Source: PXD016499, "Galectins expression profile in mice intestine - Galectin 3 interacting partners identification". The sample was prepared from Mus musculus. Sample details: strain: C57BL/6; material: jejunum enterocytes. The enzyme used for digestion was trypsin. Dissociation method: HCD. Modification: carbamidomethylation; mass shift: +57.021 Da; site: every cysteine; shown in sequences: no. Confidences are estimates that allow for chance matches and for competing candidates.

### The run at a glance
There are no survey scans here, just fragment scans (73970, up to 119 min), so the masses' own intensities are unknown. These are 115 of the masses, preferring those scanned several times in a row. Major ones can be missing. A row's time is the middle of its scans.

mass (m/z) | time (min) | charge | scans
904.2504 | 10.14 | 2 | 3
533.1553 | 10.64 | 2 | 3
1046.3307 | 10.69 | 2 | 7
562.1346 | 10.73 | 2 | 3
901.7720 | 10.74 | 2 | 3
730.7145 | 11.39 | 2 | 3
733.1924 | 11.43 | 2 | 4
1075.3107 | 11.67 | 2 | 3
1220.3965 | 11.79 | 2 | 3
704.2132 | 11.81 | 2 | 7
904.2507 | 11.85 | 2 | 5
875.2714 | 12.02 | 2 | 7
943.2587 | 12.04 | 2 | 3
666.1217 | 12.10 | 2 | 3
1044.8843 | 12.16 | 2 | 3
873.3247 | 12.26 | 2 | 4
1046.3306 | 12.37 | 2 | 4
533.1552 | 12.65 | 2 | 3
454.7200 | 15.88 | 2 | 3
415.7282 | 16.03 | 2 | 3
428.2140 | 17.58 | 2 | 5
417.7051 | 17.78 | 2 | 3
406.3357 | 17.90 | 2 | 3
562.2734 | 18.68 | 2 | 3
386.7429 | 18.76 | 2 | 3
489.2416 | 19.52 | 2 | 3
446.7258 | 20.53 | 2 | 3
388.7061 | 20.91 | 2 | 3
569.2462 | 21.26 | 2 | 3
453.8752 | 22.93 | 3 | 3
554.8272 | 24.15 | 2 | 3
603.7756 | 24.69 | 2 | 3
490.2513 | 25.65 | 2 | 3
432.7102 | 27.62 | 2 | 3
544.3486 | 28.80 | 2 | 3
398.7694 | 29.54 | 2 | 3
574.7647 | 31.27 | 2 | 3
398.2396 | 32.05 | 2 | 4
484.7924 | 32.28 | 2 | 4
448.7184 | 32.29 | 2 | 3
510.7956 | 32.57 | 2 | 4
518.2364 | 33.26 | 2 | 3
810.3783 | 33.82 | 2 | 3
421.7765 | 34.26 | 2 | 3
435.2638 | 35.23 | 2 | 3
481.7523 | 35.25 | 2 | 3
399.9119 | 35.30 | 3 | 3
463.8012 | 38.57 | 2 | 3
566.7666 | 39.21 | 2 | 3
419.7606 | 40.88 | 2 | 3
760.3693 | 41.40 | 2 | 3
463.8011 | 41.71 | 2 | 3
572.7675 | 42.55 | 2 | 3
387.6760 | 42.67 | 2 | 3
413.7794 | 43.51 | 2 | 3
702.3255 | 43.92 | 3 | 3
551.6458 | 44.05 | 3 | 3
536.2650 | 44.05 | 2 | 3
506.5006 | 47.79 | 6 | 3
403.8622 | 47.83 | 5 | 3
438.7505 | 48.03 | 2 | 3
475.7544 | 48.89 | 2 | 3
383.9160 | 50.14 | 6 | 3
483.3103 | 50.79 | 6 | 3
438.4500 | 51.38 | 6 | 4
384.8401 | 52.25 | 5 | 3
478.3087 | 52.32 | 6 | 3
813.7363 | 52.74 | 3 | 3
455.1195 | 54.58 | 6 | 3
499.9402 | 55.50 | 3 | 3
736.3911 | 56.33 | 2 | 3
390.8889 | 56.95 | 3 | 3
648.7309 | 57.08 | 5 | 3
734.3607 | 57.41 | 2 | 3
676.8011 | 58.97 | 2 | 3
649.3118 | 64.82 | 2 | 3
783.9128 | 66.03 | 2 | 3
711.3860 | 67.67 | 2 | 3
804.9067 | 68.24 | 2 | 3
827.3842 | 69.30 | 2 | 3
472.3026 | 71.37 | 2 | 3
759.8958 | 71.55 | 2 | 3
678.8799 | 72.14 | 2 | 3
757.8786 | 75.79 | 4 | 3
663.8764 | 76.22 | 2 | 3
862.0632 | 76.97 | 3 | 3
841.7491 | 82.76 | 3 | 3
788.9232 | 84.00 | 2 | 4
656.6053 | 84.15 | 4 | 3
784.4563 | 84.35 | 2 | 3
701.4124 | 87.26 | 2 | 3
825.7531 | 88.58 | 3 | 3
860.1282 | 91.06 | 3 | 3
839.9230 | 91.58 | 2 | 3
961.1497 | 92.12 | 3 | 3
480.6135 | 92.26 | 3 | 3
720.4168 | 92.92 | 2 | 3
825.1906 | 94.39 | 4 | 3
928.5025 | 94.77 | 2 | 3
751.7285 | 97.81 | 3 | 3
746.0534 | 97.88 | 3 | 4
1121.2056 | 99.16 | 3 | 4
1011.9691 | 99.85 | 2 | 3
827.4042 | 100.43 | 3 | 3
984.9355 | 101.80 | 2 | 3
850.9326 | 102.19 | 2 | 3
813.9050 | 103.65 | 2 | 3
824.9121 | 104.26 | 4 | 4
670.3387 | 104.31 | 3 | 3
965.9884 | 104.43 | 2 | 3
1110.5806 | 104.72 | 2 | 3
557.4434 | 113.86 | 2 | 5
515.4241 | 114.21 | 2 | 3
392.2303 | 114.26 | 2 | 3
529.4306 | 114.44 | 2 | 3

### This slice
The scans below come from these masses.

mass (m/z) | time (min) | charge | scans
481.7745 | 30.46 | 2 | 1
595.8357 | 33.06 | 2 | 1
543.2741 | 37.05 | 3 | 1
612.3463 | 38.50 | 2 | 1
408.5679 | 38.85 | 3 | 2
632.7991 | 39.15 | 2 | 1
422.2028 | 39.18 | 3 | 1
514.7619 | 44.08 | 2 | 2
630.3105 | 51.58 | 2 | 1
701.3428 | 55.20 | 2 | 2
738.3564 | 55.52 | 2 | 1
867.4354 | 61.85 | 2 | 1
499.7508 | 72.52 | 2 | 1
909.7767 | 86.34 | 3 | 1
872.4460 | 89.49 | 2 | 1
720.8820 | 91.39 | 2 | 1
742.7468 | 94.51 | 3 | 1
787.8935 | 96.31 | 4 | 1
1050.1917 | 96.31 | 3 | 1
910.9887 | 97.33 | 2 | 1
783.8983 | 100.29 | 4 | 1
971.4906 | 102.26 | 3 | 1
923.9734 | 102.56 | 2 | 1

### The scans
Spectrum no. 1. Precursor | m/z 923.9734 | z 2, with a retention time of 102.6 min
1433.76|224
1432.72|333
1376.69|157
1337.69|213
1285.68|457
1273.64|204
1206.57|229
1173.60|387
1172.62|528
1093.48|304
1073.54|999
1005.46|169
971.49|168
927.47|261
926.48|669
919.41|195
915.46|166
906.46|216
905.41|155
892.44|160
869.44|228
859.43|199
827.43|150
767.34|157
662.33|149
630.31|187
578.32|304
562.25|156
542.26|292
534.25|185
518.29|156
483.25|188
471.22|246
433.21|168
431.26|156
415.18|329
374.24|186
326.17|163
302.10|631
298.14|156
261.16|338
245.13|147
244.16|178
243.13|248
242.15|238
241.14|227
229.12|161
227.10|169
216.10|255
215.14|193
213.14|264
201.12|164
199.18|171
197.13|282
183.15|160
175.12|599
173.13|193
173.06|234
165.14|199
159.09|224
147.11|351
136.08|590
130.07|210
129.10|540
First choice: GDEIFLVFGYQFGNIK - 99%
Peak annotations: y1 = 147.11 | y3 = 374.24 | y4 = 431.26 | y5 = 578.32 | y7 = 869.44 | y8 = 926.48 | y9 = 1073.54 | y10 = 1172.62 | y11 = 1285.68 | b2 = 173.06 | b3 = 302.10 | b4 = 415.18 | b5 = 562.25 | y1-H2O = 129.10 | precursor-NH3++ = 915.46 | imm. Y = 136.08

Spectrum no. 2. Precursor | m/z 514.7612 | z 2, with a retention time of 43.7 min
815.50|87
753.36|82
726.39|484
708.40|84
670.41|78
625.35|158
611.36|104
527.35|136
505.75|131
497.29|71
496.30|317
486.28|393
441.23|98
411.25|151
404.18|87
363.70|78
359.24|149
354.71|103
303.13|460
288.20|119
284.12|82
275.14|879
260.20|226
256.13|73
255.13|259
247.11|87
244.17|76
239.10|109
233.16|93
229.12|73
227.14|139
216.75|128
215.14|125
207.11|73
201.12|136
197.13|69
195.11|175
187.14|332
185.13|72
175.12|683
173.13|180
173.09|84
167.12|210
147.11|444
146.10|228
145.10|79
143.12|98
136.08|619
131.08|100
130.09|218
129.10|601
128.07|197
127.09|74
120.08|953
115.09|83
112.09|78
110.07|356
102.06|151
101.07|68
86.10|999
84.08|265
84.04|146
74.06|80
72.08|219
First choice: [+26.0157]-FETEHALR - 60%; or something unlisted - 40%
Peak annotations: y1 = 175.12 | y2 = 288.20 | y3 = 359.24 | y4 = 496.30 | y5 = 625.35 | y6 = 726.39 | y6++ = 363.70 | b2 = 303.13 | b3 = 404.18 | a1 = 146.10 | a2 = 275.14 | precursor-H2O++ = 505.75 | int. AL = 185.13 | imm. T = 74.06 | imm. E-H2O = 84.04 | imm. L/I = 86.10 | imm. E = 102.06 | imm. H = 110.07 | imm. R-NH3 = 112.09 | imm. F = 120.08

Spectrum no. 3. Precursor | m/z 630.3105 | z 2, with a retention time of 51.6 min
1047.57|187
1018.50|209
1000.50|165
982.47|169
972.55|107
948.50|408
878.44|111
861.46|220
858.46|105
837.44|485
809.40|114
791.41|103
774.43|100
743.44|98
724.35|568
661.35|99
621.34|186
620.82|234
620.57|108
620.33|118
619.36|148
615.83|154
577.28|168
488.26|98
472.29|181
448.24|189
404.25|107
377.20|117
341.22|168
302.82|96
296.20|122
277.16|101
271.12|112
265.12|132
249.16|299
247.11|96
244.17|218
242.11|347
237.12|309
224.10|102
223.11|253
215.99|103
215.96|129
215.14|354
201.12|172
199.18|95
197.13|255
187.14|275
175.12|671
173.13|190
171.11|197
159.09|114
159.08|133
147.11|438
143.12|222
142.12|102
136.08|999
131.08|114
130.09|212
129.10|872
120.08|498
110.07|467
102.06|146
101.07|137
First choice: ASTYLFEATEK - 99%
Peak annotations: y1 = 147.11 | y3 = 377.20 | y4 = 448.24 | y5 = 577.28 | y6 = 724.35 | y7 = 837.44 | y8 = 1000.50 | b2 = 159.08 | y1-H2O = 129.10 | y1-NH3 = 130.09 | b3-H2O = 242.11 | a2 = 131.08 | imm. E = 102.06 | imm. F = 120.08 | imm. Y = 136.08

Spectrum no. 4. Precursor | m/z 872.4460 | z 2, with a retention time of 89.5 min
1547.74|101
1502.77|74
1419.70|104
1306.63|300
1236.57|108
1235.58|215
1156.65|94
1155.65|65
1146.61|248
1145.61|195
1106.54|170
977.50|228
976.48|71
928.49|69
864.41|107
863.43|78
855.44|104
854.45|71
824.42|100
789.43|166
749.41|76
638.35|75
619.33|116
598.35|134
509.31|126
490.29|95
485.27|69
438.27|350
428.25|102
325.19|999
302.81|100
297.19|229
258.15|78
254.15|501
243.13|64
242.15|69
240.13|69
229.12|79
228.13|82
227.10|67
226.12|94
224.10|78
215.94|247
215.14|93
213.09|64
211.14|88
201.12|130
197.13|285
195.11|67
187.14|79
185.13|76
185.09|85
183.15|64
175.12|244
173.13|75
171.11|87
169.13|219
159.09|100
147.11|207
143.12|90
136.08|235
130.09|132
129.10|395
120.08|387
First choice: [+26.0157]-VAGALAEEGMGLEEITK - 90%
Peak annotations: y1 = 147.11 | y4 = 490.29 | y5 = 619.33 | y7 = 789.43 | y9 = 977.50 | y10 = 1106.54 | y11 = 1235.58 | y12 = 1306.63 | y13 = 1419.70 | y15 = 1547.74 | b2 = 197.13 | b3 = 254.15 | b4 = 325.19 | b5 = 438.27 | b6 = 509.31 | b7 = 638.35 | b9 = 824.42 | y1-H2O = 129.10 | y1-NH3 = 130.09 | a2 = 169.13 | a4 = 297.19 | precursor-H2O++ = 863.43 | int. GL-CO = 143.12 | int. GL = 171.11 | int. AL = 185.13 | int. IT-CO = 187.14 | int. IT = 215.14 | int. GAL = 242.15 | int. LE = 243.13

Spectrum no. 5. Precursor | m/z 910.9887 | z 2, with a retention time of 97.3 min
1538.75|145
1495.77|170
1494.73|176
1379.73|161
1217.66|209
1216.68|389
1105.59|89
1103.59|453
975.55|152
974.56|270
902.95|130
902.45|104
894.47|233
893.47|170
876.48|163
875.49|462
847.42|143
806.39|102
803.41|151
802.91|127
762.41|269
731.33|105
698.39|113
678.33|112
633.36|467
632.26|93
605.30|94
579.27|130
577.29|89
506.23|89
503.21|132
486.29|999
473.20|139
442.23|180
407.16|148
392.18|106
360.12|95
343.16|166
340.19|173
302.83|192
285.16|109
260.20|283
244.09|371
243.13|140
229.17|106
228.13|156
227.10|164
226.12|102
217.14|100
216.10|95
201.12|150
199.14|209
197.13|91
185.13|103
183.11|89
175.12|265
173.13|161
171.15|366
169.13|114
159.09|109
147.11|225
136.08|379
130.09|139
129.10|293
First choice: VVQDYLEVLEFPELK - 99%
Peak annotations: y1 = 147.11 | y2 = 260.20 | y4 = 486.29 | y5 = 633.36 | y6 = 762.41 | y7 = 875.49 | y8 = 974.56 | y9 = 1103.59 | y10 = 1216.68 | y11 = 1379.73 | b2 = 199.14 | b4 = 442.23 | b5 = 605.30 | b7 = 847.42 | y1-H2O = 129.10 | y1-NH3 = 130.09 | y13-H2O++ = 802.91 | y13-NH3++ = 803.41 | a2 = 171.15 | a5 = 577.29 | int. QD-CO = 216.10 | int. PE = 227.10 | int. VQ = 228.13 | int. LE = 243.13 | int. QD = 244.09 | int. PEL = 340.19 | int. VQD = 343.16 | int. DYL = 392.18 | int. QDY = 407.16 | int. EFPE = 503.21 | int. VQDY = 506.23 | imm. Y = 136.08

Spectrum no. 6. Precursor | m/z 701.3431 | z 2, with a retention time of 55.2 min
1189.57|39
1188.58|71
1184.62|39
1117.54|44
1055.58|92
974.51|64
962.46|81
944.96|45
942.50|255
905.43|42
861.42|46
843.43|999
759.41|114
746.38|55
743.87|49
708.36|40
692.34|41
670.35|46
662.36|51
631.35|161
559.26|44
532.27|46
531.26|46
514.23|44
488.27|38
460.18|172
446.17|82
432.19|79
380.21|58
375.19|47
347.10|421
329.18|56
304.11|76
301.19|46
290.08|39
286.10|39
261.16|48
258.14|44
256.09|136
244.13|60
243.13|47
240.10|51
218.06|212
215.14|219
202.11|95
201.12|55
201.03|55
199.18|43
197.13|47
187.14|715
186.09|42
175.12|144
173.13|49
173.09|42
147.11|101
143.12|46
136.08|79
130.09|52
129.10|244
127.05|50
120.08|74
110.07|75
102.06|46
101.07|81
First choice: GCEIVPDVNVSGR - 99%
Peak annotations: y1 = 175.12 | y6 = 631.35 | y7 = 746.38 | y8 = 843.43 | y9 = 942.50 | y10 = 1055.58 | y11 = 1184.62 | b2 = 218.06 | b3 = 347.10 | b4 = 460.18 | a4 = 432.19 | precursor-H2O++ = 692.34 | int. VP = 197.13 | int. EI-CO = 215.14 | int. EI = 243.13 | int. VSG = 244.13 | int. CE = 290.08 | imm. E = 102.06

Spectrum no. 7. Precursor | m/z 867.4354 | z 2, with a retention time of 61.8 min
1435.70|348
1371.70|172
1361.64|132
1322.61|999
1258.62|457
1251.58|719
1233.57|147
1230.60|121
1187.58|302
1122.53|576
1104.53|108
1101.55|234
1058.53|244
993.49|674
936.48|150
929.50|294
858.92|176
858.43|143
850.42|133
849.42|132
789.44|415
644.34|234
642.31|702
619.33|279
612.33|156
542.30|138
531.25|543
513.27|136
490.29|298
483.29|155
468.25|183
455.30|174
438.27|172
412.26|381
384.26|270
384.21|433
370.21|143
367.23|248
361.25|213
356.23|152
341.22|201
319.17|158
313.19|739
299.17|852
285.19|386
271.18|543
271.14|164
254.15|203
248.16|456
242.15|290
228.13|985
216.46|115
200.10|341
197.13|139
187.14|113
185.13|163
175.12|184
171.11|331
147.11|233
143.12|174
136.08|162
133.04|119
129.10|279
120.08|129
Relative to scan 4, the neutral mass is about 10.02 Da lighter. The peaks in common include that scan's y1, y4, y5 and y7.
First choice: VAGALAEEGM[+15.9949]GLEEITK - 99%
Peak annotations: y1 = 147.11 | y2 = 248.16 | y3 = 361.25 | y4 = 490.29 | y5 = 619.33 | y7 = 789.44 | y8 = 936.48 | y9 = 993.49 | y10 = 1122.53 | y11 = 1251.58 | y12 = 1322.61 | y13 = 1435.70 | b2 = 171.11 | b3 = 228.13 | b4 = 299.17 | b5 = 412.26 | b6 = 483.29 | b7 = 612.33 | y1-H2O = 129.10 | y9-CH4SO = 929.50 | y10-CH4SO = 1058.53 | y10-H2O = 1104.53 | y11-CH4SO = 1187.58 | y11-H2O = 1233.57 | y12-CH4SO = 1258.62 | y13-CH4SO = 1371.70 | a2 = 143.12 | a4 = 271.18 | a5 = 384.26 | a6 = 455.30 | precursor-H2O++ = 858.43 | precursor-NH3++ = 858.92 | int. AL = 185.13 | int. AGA = 200.10 | int. GAL = 242.15 | int. AGAL = 313.19

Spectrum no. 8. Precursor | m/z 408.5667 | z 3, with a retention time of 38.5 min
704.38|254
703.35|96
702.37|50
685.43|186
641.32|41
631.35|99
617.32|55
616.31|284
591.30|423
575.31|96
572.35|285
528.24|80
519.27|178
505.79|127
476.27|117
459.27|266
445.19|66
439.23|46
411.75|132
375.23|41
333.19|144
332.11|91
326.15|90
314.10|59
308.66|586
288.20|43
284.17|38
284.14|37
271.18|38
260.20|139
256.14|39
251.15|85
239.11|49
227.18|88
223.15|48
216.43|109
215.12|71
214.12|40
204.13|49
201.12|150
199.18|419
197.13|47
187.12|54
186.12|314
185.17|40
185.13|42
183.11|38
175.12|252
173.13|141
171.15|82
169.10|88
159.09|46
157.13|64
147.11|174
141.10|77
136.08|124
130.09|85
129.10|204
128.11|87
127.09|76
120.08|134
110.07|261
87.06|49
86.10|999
First choice: NVSTHLIGNIR - 99%
Peak annotations: y1 = 175.12 | y2 = 288.20 | y4 = 459.27 | y5 = 572.35 | y6 = 685.43 | y7++ = 411.75 | y9++ = 505.79 | b2 = 214.12 | y2-NH3 = 271.18 | a1 = 87.06 | a2 = 186.12 | int. STH = 326.15 | int. STHL = 439.23 | imm. L/I = 86.10 | imm. H = 110.07

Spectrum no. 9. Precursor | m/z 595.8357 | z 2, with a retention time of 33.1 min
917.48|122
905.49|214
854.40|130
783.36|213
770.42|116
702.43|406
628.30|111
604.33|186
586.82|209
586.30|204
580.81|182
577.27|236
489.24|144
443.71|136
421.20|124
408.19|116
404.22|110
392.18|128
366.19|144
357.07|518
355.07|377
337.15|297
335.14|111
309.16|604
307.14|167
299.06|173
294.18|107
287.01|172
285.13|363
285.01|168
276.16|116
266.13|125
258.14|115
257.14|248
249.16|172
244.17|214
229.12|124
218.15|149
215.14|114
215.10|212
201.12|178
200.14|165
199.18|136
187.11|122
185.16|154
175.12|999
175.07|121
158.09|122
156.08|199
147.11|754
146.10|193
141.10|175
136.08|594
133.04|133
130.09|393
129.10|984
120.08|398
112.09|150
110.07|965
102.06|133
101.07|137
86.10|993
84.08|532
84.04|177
First choice: SSTGRPIAFVR - 99%
Peak annotations: y1 = 175.12 | y6 = 702.43 | b2 = 175.07 | b5 = 489.24 | b6 = 586.30 | b8 = 770.42 | b9 = 917.48 | y1-NH3 = 158.09 | y3-NH3 = 404.22 | b6-NH3++ = 285.13 | precursor-H2O++ = 586.82 | imm. L/I = 86.10 | imm. R-NH3 = 112.09 | imm. F = 120.08

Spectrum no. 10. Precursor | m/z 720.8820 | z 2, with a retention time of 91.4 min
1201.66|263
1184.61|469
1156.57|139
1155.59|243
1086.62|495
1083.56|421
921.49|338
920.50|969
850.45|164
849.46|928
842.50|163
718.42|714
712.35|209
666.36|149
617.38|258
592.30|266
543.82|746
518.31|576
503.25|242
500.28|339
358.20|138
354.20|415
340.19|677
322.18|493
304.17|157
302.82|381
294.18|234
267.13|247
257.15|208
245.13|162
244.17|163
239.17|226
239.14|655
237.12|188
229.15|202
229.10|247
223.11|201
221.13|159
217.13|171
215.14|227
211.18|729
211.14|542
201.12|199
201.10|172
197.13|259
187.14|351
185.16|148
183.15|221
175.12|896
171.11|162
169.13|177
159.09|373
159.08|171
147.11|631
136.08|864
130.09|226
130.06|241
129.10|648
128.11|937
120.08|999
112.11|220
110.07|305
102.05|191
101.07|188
First choice: [+42.0106]-LTTYAMTVPFVR - 90%
Peak annotations: y1 = 175.12 | y4 = 518.31 | y5 = 617.38 | y6 = 718.42 | y7 = 849.46 | y8 = 920.50 | y9 = 1083.56 | y10 = 1184.61 | b2 = 257.15 | b3 = 358.20 | b5 = 592.30 | b2-H2O = 239.14 | b3-H2O = 340.19 | b4-H2O = 503.25 | a1 = 128.11 | a2 = 229.15 | int. VP-CO = 169.13 | int. VP = 197.13 | int. TV = 201.12 | int. PF-CO = 217.13 | int. PF = 245.13 | imm. F = 120.08 | imm. Y = 136.08

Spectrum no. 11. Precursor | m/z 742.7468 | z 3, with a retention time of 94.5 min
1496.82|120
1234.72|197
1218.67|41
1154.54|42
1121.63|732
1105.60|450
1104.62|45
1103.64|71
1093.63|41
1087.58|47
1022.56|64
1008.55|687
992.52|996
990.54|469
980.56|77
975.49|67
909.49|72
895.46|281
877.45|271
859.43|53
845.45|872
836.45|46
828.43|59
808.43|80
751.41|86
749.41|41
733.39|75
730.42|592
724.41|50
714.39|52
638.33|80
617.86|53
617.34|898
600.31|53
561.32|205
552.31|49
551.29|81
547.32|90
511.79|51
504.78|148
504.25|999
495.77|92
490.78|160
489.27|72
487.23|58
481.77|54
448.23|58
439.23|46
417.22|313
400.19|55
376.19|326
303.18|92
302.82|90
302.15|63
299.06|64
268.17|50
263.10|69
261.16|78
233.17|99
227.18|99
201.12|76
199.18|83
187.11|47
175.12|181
First choice: VSVAGHSLGSLILFDILSNQR - 99%
Peak annotations: y1 = 175.12 | y2 = 303.18 | y3 = 417.22 | y4 = 504.25 | y5 = 617.34 | y6 = 730.42 | y7 = 845.45 | y8 = 992.52 | y9 = 1105.60 | b2 = 187.11 | b6 = 551.29 | b7 = 638.33 | b8 = 751.41 | b9 = 808.43 | b10 = 895.46 | b10++ = 448.23 | b11 = 1008.55 | b11++ = 504.78 | b12 = 1121.63 | b12++ = 561.32 | b13 = 1234.72 | b13++ = 617.86 | b15 = 1496.82 | y3-NH3 = 400.19 | y4-NH3 = 487.23 | y5-NH3 = 600.31 | y7-NH3 = 828.43 | y8-NH3 = 975.49 | y9-H2O = 1087.58 | b3-H2O = 268.17 | b10-H2O = 877.45 | b10-H2O++ = 439.23 | b11-H2O = 990.54 | b11-H2O++ = 495.77 | int. LI-CO = 199.18 | int. SL = 201.12 | int. LI = 227.18 | int. LF-CO = 233.17 | int. LF = 261.16 | int. FD = 263.10 | int. LFD = 376.19 | int. ILFD = 489.27

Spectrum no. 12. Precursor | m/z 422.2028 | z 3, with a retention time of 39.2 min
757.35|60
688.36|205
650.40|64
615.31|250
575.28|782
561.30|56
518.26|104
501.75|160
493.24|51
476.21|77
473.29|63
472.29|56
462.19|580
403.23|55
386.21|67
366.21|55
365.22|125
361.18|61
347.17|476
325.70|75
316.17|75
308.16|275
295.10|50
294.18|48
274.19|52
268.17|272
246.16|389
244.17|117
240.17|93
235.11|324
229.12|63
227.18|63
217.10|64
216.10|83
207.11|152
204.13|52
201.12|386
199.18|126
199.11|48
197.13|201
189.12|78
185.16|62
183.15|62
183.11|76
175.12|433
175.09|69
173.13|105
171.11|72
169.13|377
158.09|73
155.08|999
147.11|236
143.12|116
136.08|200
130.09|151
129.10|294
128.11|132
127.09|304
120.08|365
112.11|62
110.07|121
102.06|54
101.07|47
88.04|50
First choice: DFQRELDDAR - 99%
Peak annotations: y1 = 175.12 | y2 = 246.16 | y3 = 361.18 | y4 = 476.21 | y8++ = 501.75 | y1-NH3 = 158.09 | y8-NH3++ = 493.24 | a1 = 88.04 | a2 = 235.11 | imm. Q = 101.07 | imm. E = 102.06 | imm. F = 120.08

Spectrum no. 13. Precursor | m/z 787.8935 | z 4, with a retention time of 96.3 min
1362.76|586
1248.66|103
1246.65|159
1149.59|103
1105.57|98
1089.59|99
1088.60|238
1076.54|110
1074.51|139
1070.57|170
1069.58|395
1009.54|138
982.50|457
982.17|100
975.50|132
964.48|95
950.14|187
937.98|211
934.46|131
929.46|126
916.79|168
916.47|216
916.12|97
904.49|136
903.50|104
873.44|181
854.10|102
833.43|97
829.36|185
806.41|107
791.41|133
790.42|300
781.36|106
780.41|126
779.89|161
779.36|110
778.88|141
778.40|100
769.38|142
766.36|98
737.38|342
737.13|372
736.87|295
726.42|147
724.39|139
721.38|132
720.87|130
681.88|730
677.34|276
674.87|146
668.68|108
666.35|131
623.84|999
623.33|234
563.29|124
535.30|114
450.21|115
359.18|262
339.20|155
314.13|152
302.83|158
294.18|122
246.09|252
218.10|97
First choice: GFPTDATLDDIKEWLDDKGQILNIQM[+15.9949]R - 99%
Peak annotations: y3 = 450.21 | y4 = 563.29 | y5 = 677.34 | y6 = 790.42 | y7 = 903.50 | y9 = 1088.60 | y11++ = 666.35 | y13++ = 780.41 | y14++ = 873.44 | y15++ = 937.98 | y21+++ = 854.10 | y23+++ = 916.12 | y25+++ = 982.17 | y25++++ = 736.87 | y6-CH4SO = 726.42 | y15-NH3++ = 929.46 | y25++++ 13C = 737.13 | y25++++ 13C2 = 737.38

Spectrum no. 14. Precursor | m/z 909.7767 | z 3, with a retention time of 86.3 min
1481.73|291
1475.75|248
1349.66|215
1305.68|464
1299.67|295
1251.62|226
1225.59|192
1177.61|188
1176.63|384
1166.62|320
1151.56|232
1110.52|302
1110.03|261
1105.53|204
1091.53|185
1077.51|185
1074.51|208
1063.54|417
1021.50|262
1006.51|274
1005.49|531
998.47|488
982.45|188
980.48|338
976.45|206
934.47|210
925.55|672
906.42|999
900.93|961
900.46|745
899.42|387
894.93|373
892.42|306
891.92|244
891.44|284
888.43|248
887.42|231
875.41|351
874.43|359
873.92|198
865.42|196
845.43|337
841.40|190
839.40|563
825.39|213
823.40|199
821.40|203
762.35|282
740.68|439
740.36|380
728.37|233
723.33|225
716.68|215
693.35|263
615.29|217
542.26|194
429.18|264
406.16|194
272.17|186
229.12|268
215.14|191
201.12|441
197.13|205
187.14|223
First choice: DIMSIYKEPPPGM[+15.9949]FVVPDTVDMTK isolated at M+1 - 50%; or DIMSIYKEPPP[+15.9949]GMFVVPDTVDMTK isolated at M+1 - 35%; or something unlisted - 15%
Too few site-determining ions to place the modification firmly.
Peak annotations, taking the likeliest candidate: y8 = 906.42 | y9 = 1005.49 | y11 = 1251.62 | y15++ = 825.39 | y16++ = 873.92 | b2 = 229.12 | b6 = 723.33 | b8 = 980.48 | b9 = 1077.51 | y8-H2O = 888.43 | y16-NH3++ = 865.42 | b4-H2O = 429.18 | b5-H2O = 542.26 | a2 = 201.12 | y16++ 13C = 874.43

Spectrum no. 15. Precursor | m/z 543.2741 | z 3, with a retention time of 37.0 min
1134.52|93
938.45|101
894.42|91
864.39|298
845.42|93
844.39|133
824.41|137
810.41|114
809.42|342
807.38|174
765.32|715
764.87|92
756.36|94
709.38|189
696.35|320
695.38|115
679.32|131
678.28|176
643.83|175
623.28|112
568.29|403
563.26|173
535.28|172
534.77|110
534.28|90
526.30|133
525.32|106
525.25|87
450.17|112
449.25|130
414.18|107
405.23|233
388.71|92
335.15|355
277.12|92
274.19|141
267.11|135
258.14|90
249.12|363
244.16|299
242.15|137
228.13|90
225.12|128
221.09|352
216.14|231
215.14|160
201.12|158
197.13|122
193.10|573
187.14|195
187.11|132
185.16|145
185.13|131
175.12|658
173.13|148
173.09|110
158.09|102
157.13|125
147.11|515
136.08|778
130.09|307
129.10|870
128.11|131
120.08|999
First choice: VKEHFYQQYMVR - 99%
Peak annotations: y1 = 175.12 | y2 = 274.19 | y3 = 405.23 | y4 = 568.29 | y5 = 696.35 | y6 = 824.41 | y11++ = 764.87 | y1-NH3 = 158.09 | y5-NH3 = 679.32 | y6-NH3 = 807.38 | y11-NH3++ = 756.36 | int. EHF = 414.18 | imm. F = 120.08 | imm. Y = 136.08
Probably mixed in: GYVSDIDCR/2 at m/z 542.74, with b2 = 221.09 | y2 = 335.15 | y3 = 450.17 | y4 = 563.26 | y5 = 678.28 | y6 = 765.32 | y7 = 864.39

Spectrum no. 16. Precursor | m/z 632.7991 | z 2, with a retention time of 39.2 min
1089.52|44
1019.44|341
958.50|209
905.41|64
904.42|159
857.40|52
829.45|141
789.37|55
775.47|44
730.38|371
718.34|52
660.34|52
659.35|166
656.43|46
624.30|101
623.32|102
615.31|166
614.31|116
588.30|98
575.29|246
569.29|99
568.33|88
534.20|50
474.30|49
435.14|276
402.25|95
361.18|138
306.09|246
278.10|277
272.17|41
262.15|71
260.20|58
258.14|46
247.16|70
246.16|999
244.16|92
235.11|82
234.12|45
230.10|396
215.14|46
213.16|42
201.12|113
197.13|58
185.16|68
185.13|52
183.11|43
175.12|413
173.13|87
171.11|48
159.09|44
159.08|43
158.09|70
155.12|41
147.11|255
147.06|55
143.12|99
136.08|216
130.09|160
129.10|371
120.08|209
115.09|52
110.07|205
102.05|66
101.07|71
The same neutral mass as scan 12, in a different charge state and at about the same time. The peaks in common include scan 12's y1, y2 and y3.
First choice: DFQRELDDAR - 99%
Peak annotations: y1 = 175.12 | y2 = 246.16 | y3 = 361.18 | y6 = 718.34 | y9++ = 575.29 | b7 = 904.42 | b8 = 1019.44 | y1-NH3 = 158.09 | y7-NH3 = 857.40 | a2 = 235.11 | imm. Q = 101.07 | imm. E = 102.05 | imm. F = 120.08

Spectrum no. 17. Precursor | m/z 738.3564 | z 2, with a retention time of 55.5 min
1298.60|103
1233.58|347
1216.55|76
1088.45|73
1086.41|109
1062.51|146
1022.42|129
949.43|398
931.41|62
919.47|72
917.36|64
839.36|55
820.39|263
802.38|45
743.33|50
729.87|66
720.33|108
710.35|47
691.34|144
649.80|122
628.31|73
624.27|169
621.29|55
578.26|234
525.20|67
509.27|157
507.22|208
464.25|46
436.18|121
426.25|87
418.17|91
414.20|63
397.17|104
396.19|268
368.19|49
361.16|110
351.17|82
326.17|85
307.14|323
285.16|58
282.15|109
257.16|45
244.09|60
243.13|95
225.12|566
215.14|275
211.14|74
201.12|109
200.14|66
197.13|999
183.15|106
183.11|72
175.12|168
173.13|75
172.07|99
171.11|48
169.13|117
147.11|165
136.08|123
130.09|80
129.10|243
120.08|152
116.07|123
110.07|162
First choice: [+42.0106]-TVGNIEELAAECK - 50%; or something unlisted - 50%
Peak annotations: y1 = 147.11 | y2 = 307.14 | y3 = 436.18 | y4 = 507.22 | y5 = 578.26 | y6 = 691.34 | y7 = 820.39 | y8 = 949.43 | y9 = 1062.51 | y11 = 1233.58 | b2 = 243.13 | b4 = 414.20 | y1-H2O = 129.10 | y1-NH3 = 130.09 | y3-H2O = 418.17 | y7-H2O = 802.38 | y8-H2O = 931.41 | y11-NH3 = 1216.55 | b2-H2O = 225.12 | b3-H2O = 282.15 | b4-H2O = 396.19 | b4-NH3 = 397.17 | b5-H2O = 509.27 | a1 = 116.07 | a2 = 215.14 | int. GN = 172.07 | int. GNI = 285.16

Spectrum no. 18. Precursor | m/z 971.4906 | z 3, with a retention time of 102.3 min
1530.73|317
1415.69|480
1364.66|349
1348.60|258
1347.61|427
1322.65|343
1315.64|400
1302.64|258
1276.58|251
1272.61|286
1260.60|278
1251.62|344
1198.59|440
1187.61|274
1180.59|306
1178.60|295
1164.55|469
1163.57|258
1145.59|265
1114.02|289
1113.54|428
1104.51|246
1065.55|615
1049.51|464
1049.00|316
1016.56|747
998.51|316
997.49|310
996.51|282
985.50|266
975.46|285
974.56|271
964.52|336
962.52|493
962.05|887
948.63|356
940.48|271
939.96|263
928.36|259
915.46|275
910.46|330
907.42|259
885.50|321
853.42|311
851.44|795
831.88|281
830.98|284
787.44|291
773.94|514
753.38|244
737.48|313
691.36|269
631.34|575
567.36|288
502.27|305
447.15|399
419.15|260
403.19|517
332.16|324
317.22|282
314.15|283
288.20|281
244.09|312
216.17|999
First choice: IAPSFAVESMEDALKAADTIGYPVM[+15.9949]IR isolated at M+1 - 85%; or something unlisted - 15%
Peak annotations: y2 = 288.20 | y5 = 631.34 | y7 = 851.44 | y8 = 964.52 | y9 = 1065.55 | y10 = 1180.59 | y11 = 1251.62 | y12 = 1322.65 | y19++ = 1049.00 | y20++ = 1113.54 | y22++ = 1198.59 | y24++ = 1315.64 | b13 = 1348.60 | y5-CH4SO = 567.36 | y7-CH4SO = 787.44 | y10-NH3 = 1163.57 | y19++ 13C = 1049.51

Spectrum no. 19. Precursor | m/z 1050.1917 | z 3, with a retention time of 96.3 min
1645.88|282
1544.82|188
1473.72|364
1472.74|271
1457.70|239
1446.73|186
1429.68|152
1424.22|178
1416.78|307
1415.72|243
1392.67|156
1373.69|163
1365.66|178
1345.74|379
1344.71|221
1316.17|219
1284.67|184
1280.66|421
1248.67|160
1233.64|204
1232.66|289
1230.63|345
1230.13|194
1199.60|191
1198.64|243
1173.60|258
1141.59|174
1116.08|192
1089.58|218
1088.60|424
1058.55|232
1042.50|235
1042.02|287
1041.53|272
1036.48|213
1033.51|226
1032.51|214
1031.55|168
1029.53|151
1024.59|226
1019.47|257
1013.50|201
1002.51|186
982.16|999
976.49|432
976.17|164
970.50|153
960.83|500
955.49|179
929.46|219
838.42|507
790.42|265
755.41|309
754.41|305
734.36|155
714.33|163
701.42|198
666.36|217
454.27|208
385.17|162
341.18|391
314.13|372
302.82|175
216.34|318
The same neutral mass as scan 13, at another charge and at about the same time. Recurring here: that scan's y6, y9, y11++ and y25+++.
First choice: GFPTDATLDDIKEWLDDKGQILNIQM[+15.9949]R - 99%
Peak annotations: y6 = 790.42 | y8 = 1031.55 | y9 = 1088.60 | y11++ = 666.36 | y12 = 1446.73 | y17++ = 1058.55 | y18++ = 1116.08 | y19++ = 1173.60 | y20++ = 1230.13 | y21++ = 1280.66 | y22++ = 1316.17 | y23++ = 1373.69 | y24++ = 1424.22 | y25++ = 1472.74 | y25+++ = 982.16 | y9-CH4SO = 1024.59 | y15-NH3++ = 929.46 | y19-CH4SO++ = 1141.59 | y24-NH3++ = 1415.72 | int. PTD = 314.13 | int. PTDA = 385.17 | y20++ 13C = 1230.63

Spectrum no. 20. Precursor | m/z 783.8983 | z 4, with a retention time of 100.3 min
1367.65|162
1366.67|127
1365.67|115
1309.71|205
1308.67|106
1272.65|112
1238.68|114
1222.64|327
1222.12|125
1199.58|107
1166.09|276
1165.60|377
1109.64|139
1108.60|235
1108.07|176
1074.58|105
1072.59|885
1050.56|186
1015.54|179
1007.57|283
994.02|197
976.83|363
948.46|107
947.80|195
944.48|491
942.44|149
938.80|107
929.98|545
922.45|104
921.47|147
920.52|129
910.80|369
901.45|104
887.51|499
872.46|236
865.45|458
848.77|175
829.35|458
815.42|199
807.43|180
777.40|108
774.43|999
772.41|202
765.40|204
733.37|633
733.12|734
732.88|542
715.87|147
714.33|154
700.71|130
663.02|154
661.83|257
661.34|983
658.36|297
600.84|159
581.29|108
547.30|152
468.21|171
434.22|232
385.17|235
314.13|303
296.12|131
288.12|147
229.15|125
Against scan 13, this peptide measures about 15.98 Da lighter. Moved by the same mass, divided by the ion's charge: scan 13's y4 to 547.30, y6 to 774.43, y7 to 887.51, y9 to 1072.59, y11++ to 658.36.
First choice: GFPTDATLDDIKEWLDDKGQILNIQMR - 99%
Peak annotations: y3 = 434.22 | y4 = 547.30 | y5 = 661.34 | y6 = 774.43 | y7 = 887.51 | y9 = 1072.59 | y10++ = 600.84 | y11++ = 658.36 | y12++ = 715.87 | y13++ = 772.41 | y14++ = 865.45 | y15++ = 929.98 | y16++ = 994.02 | y16+++ = 663.02 | y17++ = 1050.56 | y17+++ = 700.71 | y18++ = 1108.07 | y19++ = 1165.60 | y19+++ = 777.40 | y20++ = 1222.12 | y21++ = 1272.65 | y21+++ = 848.77 | y22+++ = 872.46 | y23++ = 1365.67 | y23+++ = 910.80 | y24+++ = 944.48 | y25+++ = 976.83 | y15-NH3++ = 921.47 | int. TDA = 288.12 | int. PTD-H2O = 296.12 | int. PTD = 314.13 | int. PTDA = 385.17

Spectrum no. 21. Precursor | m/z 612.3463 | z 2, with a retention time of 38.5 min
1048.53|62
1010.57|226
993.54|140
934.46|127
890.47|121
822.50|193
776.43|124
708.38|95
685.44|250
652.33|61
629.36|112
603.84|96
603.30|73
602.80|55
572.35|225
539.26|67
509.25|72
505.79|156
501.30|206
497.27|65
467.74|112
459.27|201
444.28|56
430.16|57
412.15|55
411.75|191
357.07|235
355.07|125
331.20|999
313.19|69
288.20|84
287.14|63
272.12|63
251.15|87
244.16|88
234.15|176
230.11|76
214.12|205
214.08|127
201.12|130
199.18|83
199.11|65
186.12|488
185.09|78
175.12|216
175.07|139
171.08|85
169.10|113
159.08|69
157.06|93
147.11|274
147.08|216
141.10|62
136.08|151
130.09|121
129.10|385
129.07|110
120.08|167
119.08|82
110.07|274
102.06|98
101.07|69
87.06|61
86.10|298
The same neutral mass as scan 8, at another charge and at about the same time. The peaks in common include scan 8's b2, y1, y2, y4, y5, y6, y7++ and y9++.
First choice: NVSTHLIGNIR - 99%
Peak annotations: y1 = 175.12 | y2 = 288.20 | y4 = 459.27 | y5 = 572.35 | y6 = 685.44 | y7 = 822.50 | y7++ = 411.75 | y9 = 1010.57 | y9++ = 505.79 | b2 = 214.12 | b5 = 539.26 | y9-NH3 = 993.54 | y9-NH3++ = 497.27 | a1 = 87.06 | a2 = 186.12 | precursor-NH3++ = 603.84 | imm. L/I = 86.10 | imm. H = 110.07

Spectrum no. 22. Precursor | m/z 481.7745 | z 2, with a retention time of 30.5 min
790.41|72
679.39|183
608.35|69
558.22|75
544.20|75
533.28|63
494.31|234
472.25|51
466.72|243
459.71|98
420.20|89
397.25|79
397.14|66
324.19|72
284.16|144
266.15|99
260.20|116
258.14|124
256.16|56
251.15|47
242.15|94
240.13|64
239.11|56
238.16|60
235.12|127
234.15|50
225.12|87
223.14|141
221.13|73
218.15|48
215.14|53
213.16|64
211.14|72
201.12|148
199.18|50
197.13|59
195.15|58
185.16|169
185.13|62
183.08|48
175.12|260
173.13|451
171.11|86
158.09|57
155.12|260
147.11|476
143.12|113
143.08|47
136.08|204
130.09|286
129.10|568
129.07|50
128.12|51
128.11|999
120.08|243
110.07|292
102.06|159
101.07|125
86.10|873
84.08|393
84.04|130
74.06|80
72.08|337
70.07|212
First choice: [+42.0106]-LQANPHLK - 90%
Peak annotations: y1 = 147.11 | y2 = 260.20 | y3 = 397.25 | y4 = 494.31 | y5 = 608.35 | y6 = 679.39 | b2 = 284.16 | y1-H2O = 129.10 | y1-NH3 = 130.09 | y7-NH3 = 790.41 | b2-H2O = 266.15 | a1 = 128.11 | a2 = 256.16 | int. PH = 235.12 | int. HL = 251.15 | int. ANPH = 420.20 | imm. P = 70.07 | imm. Q-NH3 = 84.04 | imm. K-NH3 = 84.08 | imm. L/I = 86.10 | imm. Q = 101.07 | imm. H = 110.07

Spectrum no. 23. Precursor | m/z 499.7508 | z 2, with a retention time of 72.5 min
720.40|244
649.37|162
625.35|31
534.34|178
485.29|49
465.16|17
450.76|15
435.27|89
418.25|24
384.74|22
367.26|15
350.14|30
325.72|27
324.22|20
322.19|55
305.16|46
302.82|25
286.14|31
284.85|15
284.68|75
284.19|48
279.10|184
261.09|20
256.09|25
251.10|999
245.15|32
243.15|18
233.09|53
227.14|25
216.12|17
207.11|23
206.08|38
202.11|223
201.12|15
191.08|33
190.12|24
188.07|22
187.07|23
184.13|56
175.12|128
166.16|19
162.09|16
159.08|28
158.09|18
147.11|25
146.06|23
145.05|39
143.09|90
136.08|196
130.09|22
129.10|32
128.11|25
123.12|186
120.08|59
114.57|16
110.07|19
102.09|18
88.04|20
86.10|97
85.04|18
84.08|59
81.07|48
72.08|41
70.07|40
First choice: DYADVLFR - 99%
Peak annotations: y1 = 175.12 | y2 = 322.19 | y3 = 435.27 | y4 = 534.34 | y5 = 649.37 | y6 = 720.40 | b2 = 279.10 | b3 = 350.14 | b4 = 465.16 | y1-NH3 = 158.09 | y2-NH3 = 305.16 | y3-NH3 = 418.25 | b2-H2O = 261.09 | a1 = 88.04 | a2 = 251.10 | int. AD-CO = 159.08 | int. AD = 187.07 | int. ADV = 286.14 | imm. V = 72.08 | imm. L/I = 86.10 | imm. F = 120.08 | imm. Y = 136.08

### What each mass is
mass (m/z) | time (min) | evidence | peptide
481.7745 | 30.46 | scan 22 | [+42.0106]-LQANPHLK
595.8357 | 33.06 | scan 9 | SSTGRPIAFVR
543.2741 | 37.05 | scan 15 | VKEHFYQQYMVR
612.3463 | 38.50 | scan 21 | NVSTHLIGNIR
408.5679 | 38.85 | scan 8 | NVSTHLIGNIR
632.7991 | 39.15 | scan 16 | DFQRELDDAR
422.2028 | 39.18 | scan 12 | DFQRELDDAR
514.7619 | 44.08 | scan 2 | [+26.0157]-FETEHALR (uncertain)
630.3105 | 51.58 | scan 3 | ASTYLFEATEK
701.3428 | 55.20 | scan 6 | GCEIVPDVNVSGR
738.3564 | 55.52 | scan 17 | [+42.0106]-TVGNIEELAAECK (uncertain)
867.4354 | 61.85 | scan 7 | VAGALAEEGM[+15.9949]GLEEITK
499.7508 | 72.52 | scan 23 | DYADVLFR
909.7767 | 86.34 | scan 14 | DIMSIYKEPPPGM[+15.9949]FVVPDTVDMTK isolated at M+1 (site uncertain)
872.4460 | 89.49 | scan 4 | [+26.0157]-VAGALAEEGMGLEEITK
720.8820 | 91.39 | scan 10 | [+42.0106]-LTTYAMTVPFVR
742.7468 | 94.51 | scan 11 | VSVAGHSLGSLILFDILSNQR
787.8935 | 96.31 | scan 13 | GFPTDATLDDIKEWLDDKGQILNIQM[+15.9949]R
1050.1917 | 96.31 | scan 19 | GFPTDATLDDIKEWLDDKGQILNIQM[+15.9949]R
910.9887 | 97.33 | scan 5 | VVQDYLEVLEFPELK
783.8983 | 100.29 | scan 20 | GFPTDATLDDIKEWLDDKGQILNIQMR
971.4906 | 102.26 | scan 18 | IAPSFAVESMEDALKAADTIGYPVM[+15.9949]IR isolated at M+1
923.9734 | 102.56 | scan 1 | GDEIFLVFGYQFGNIK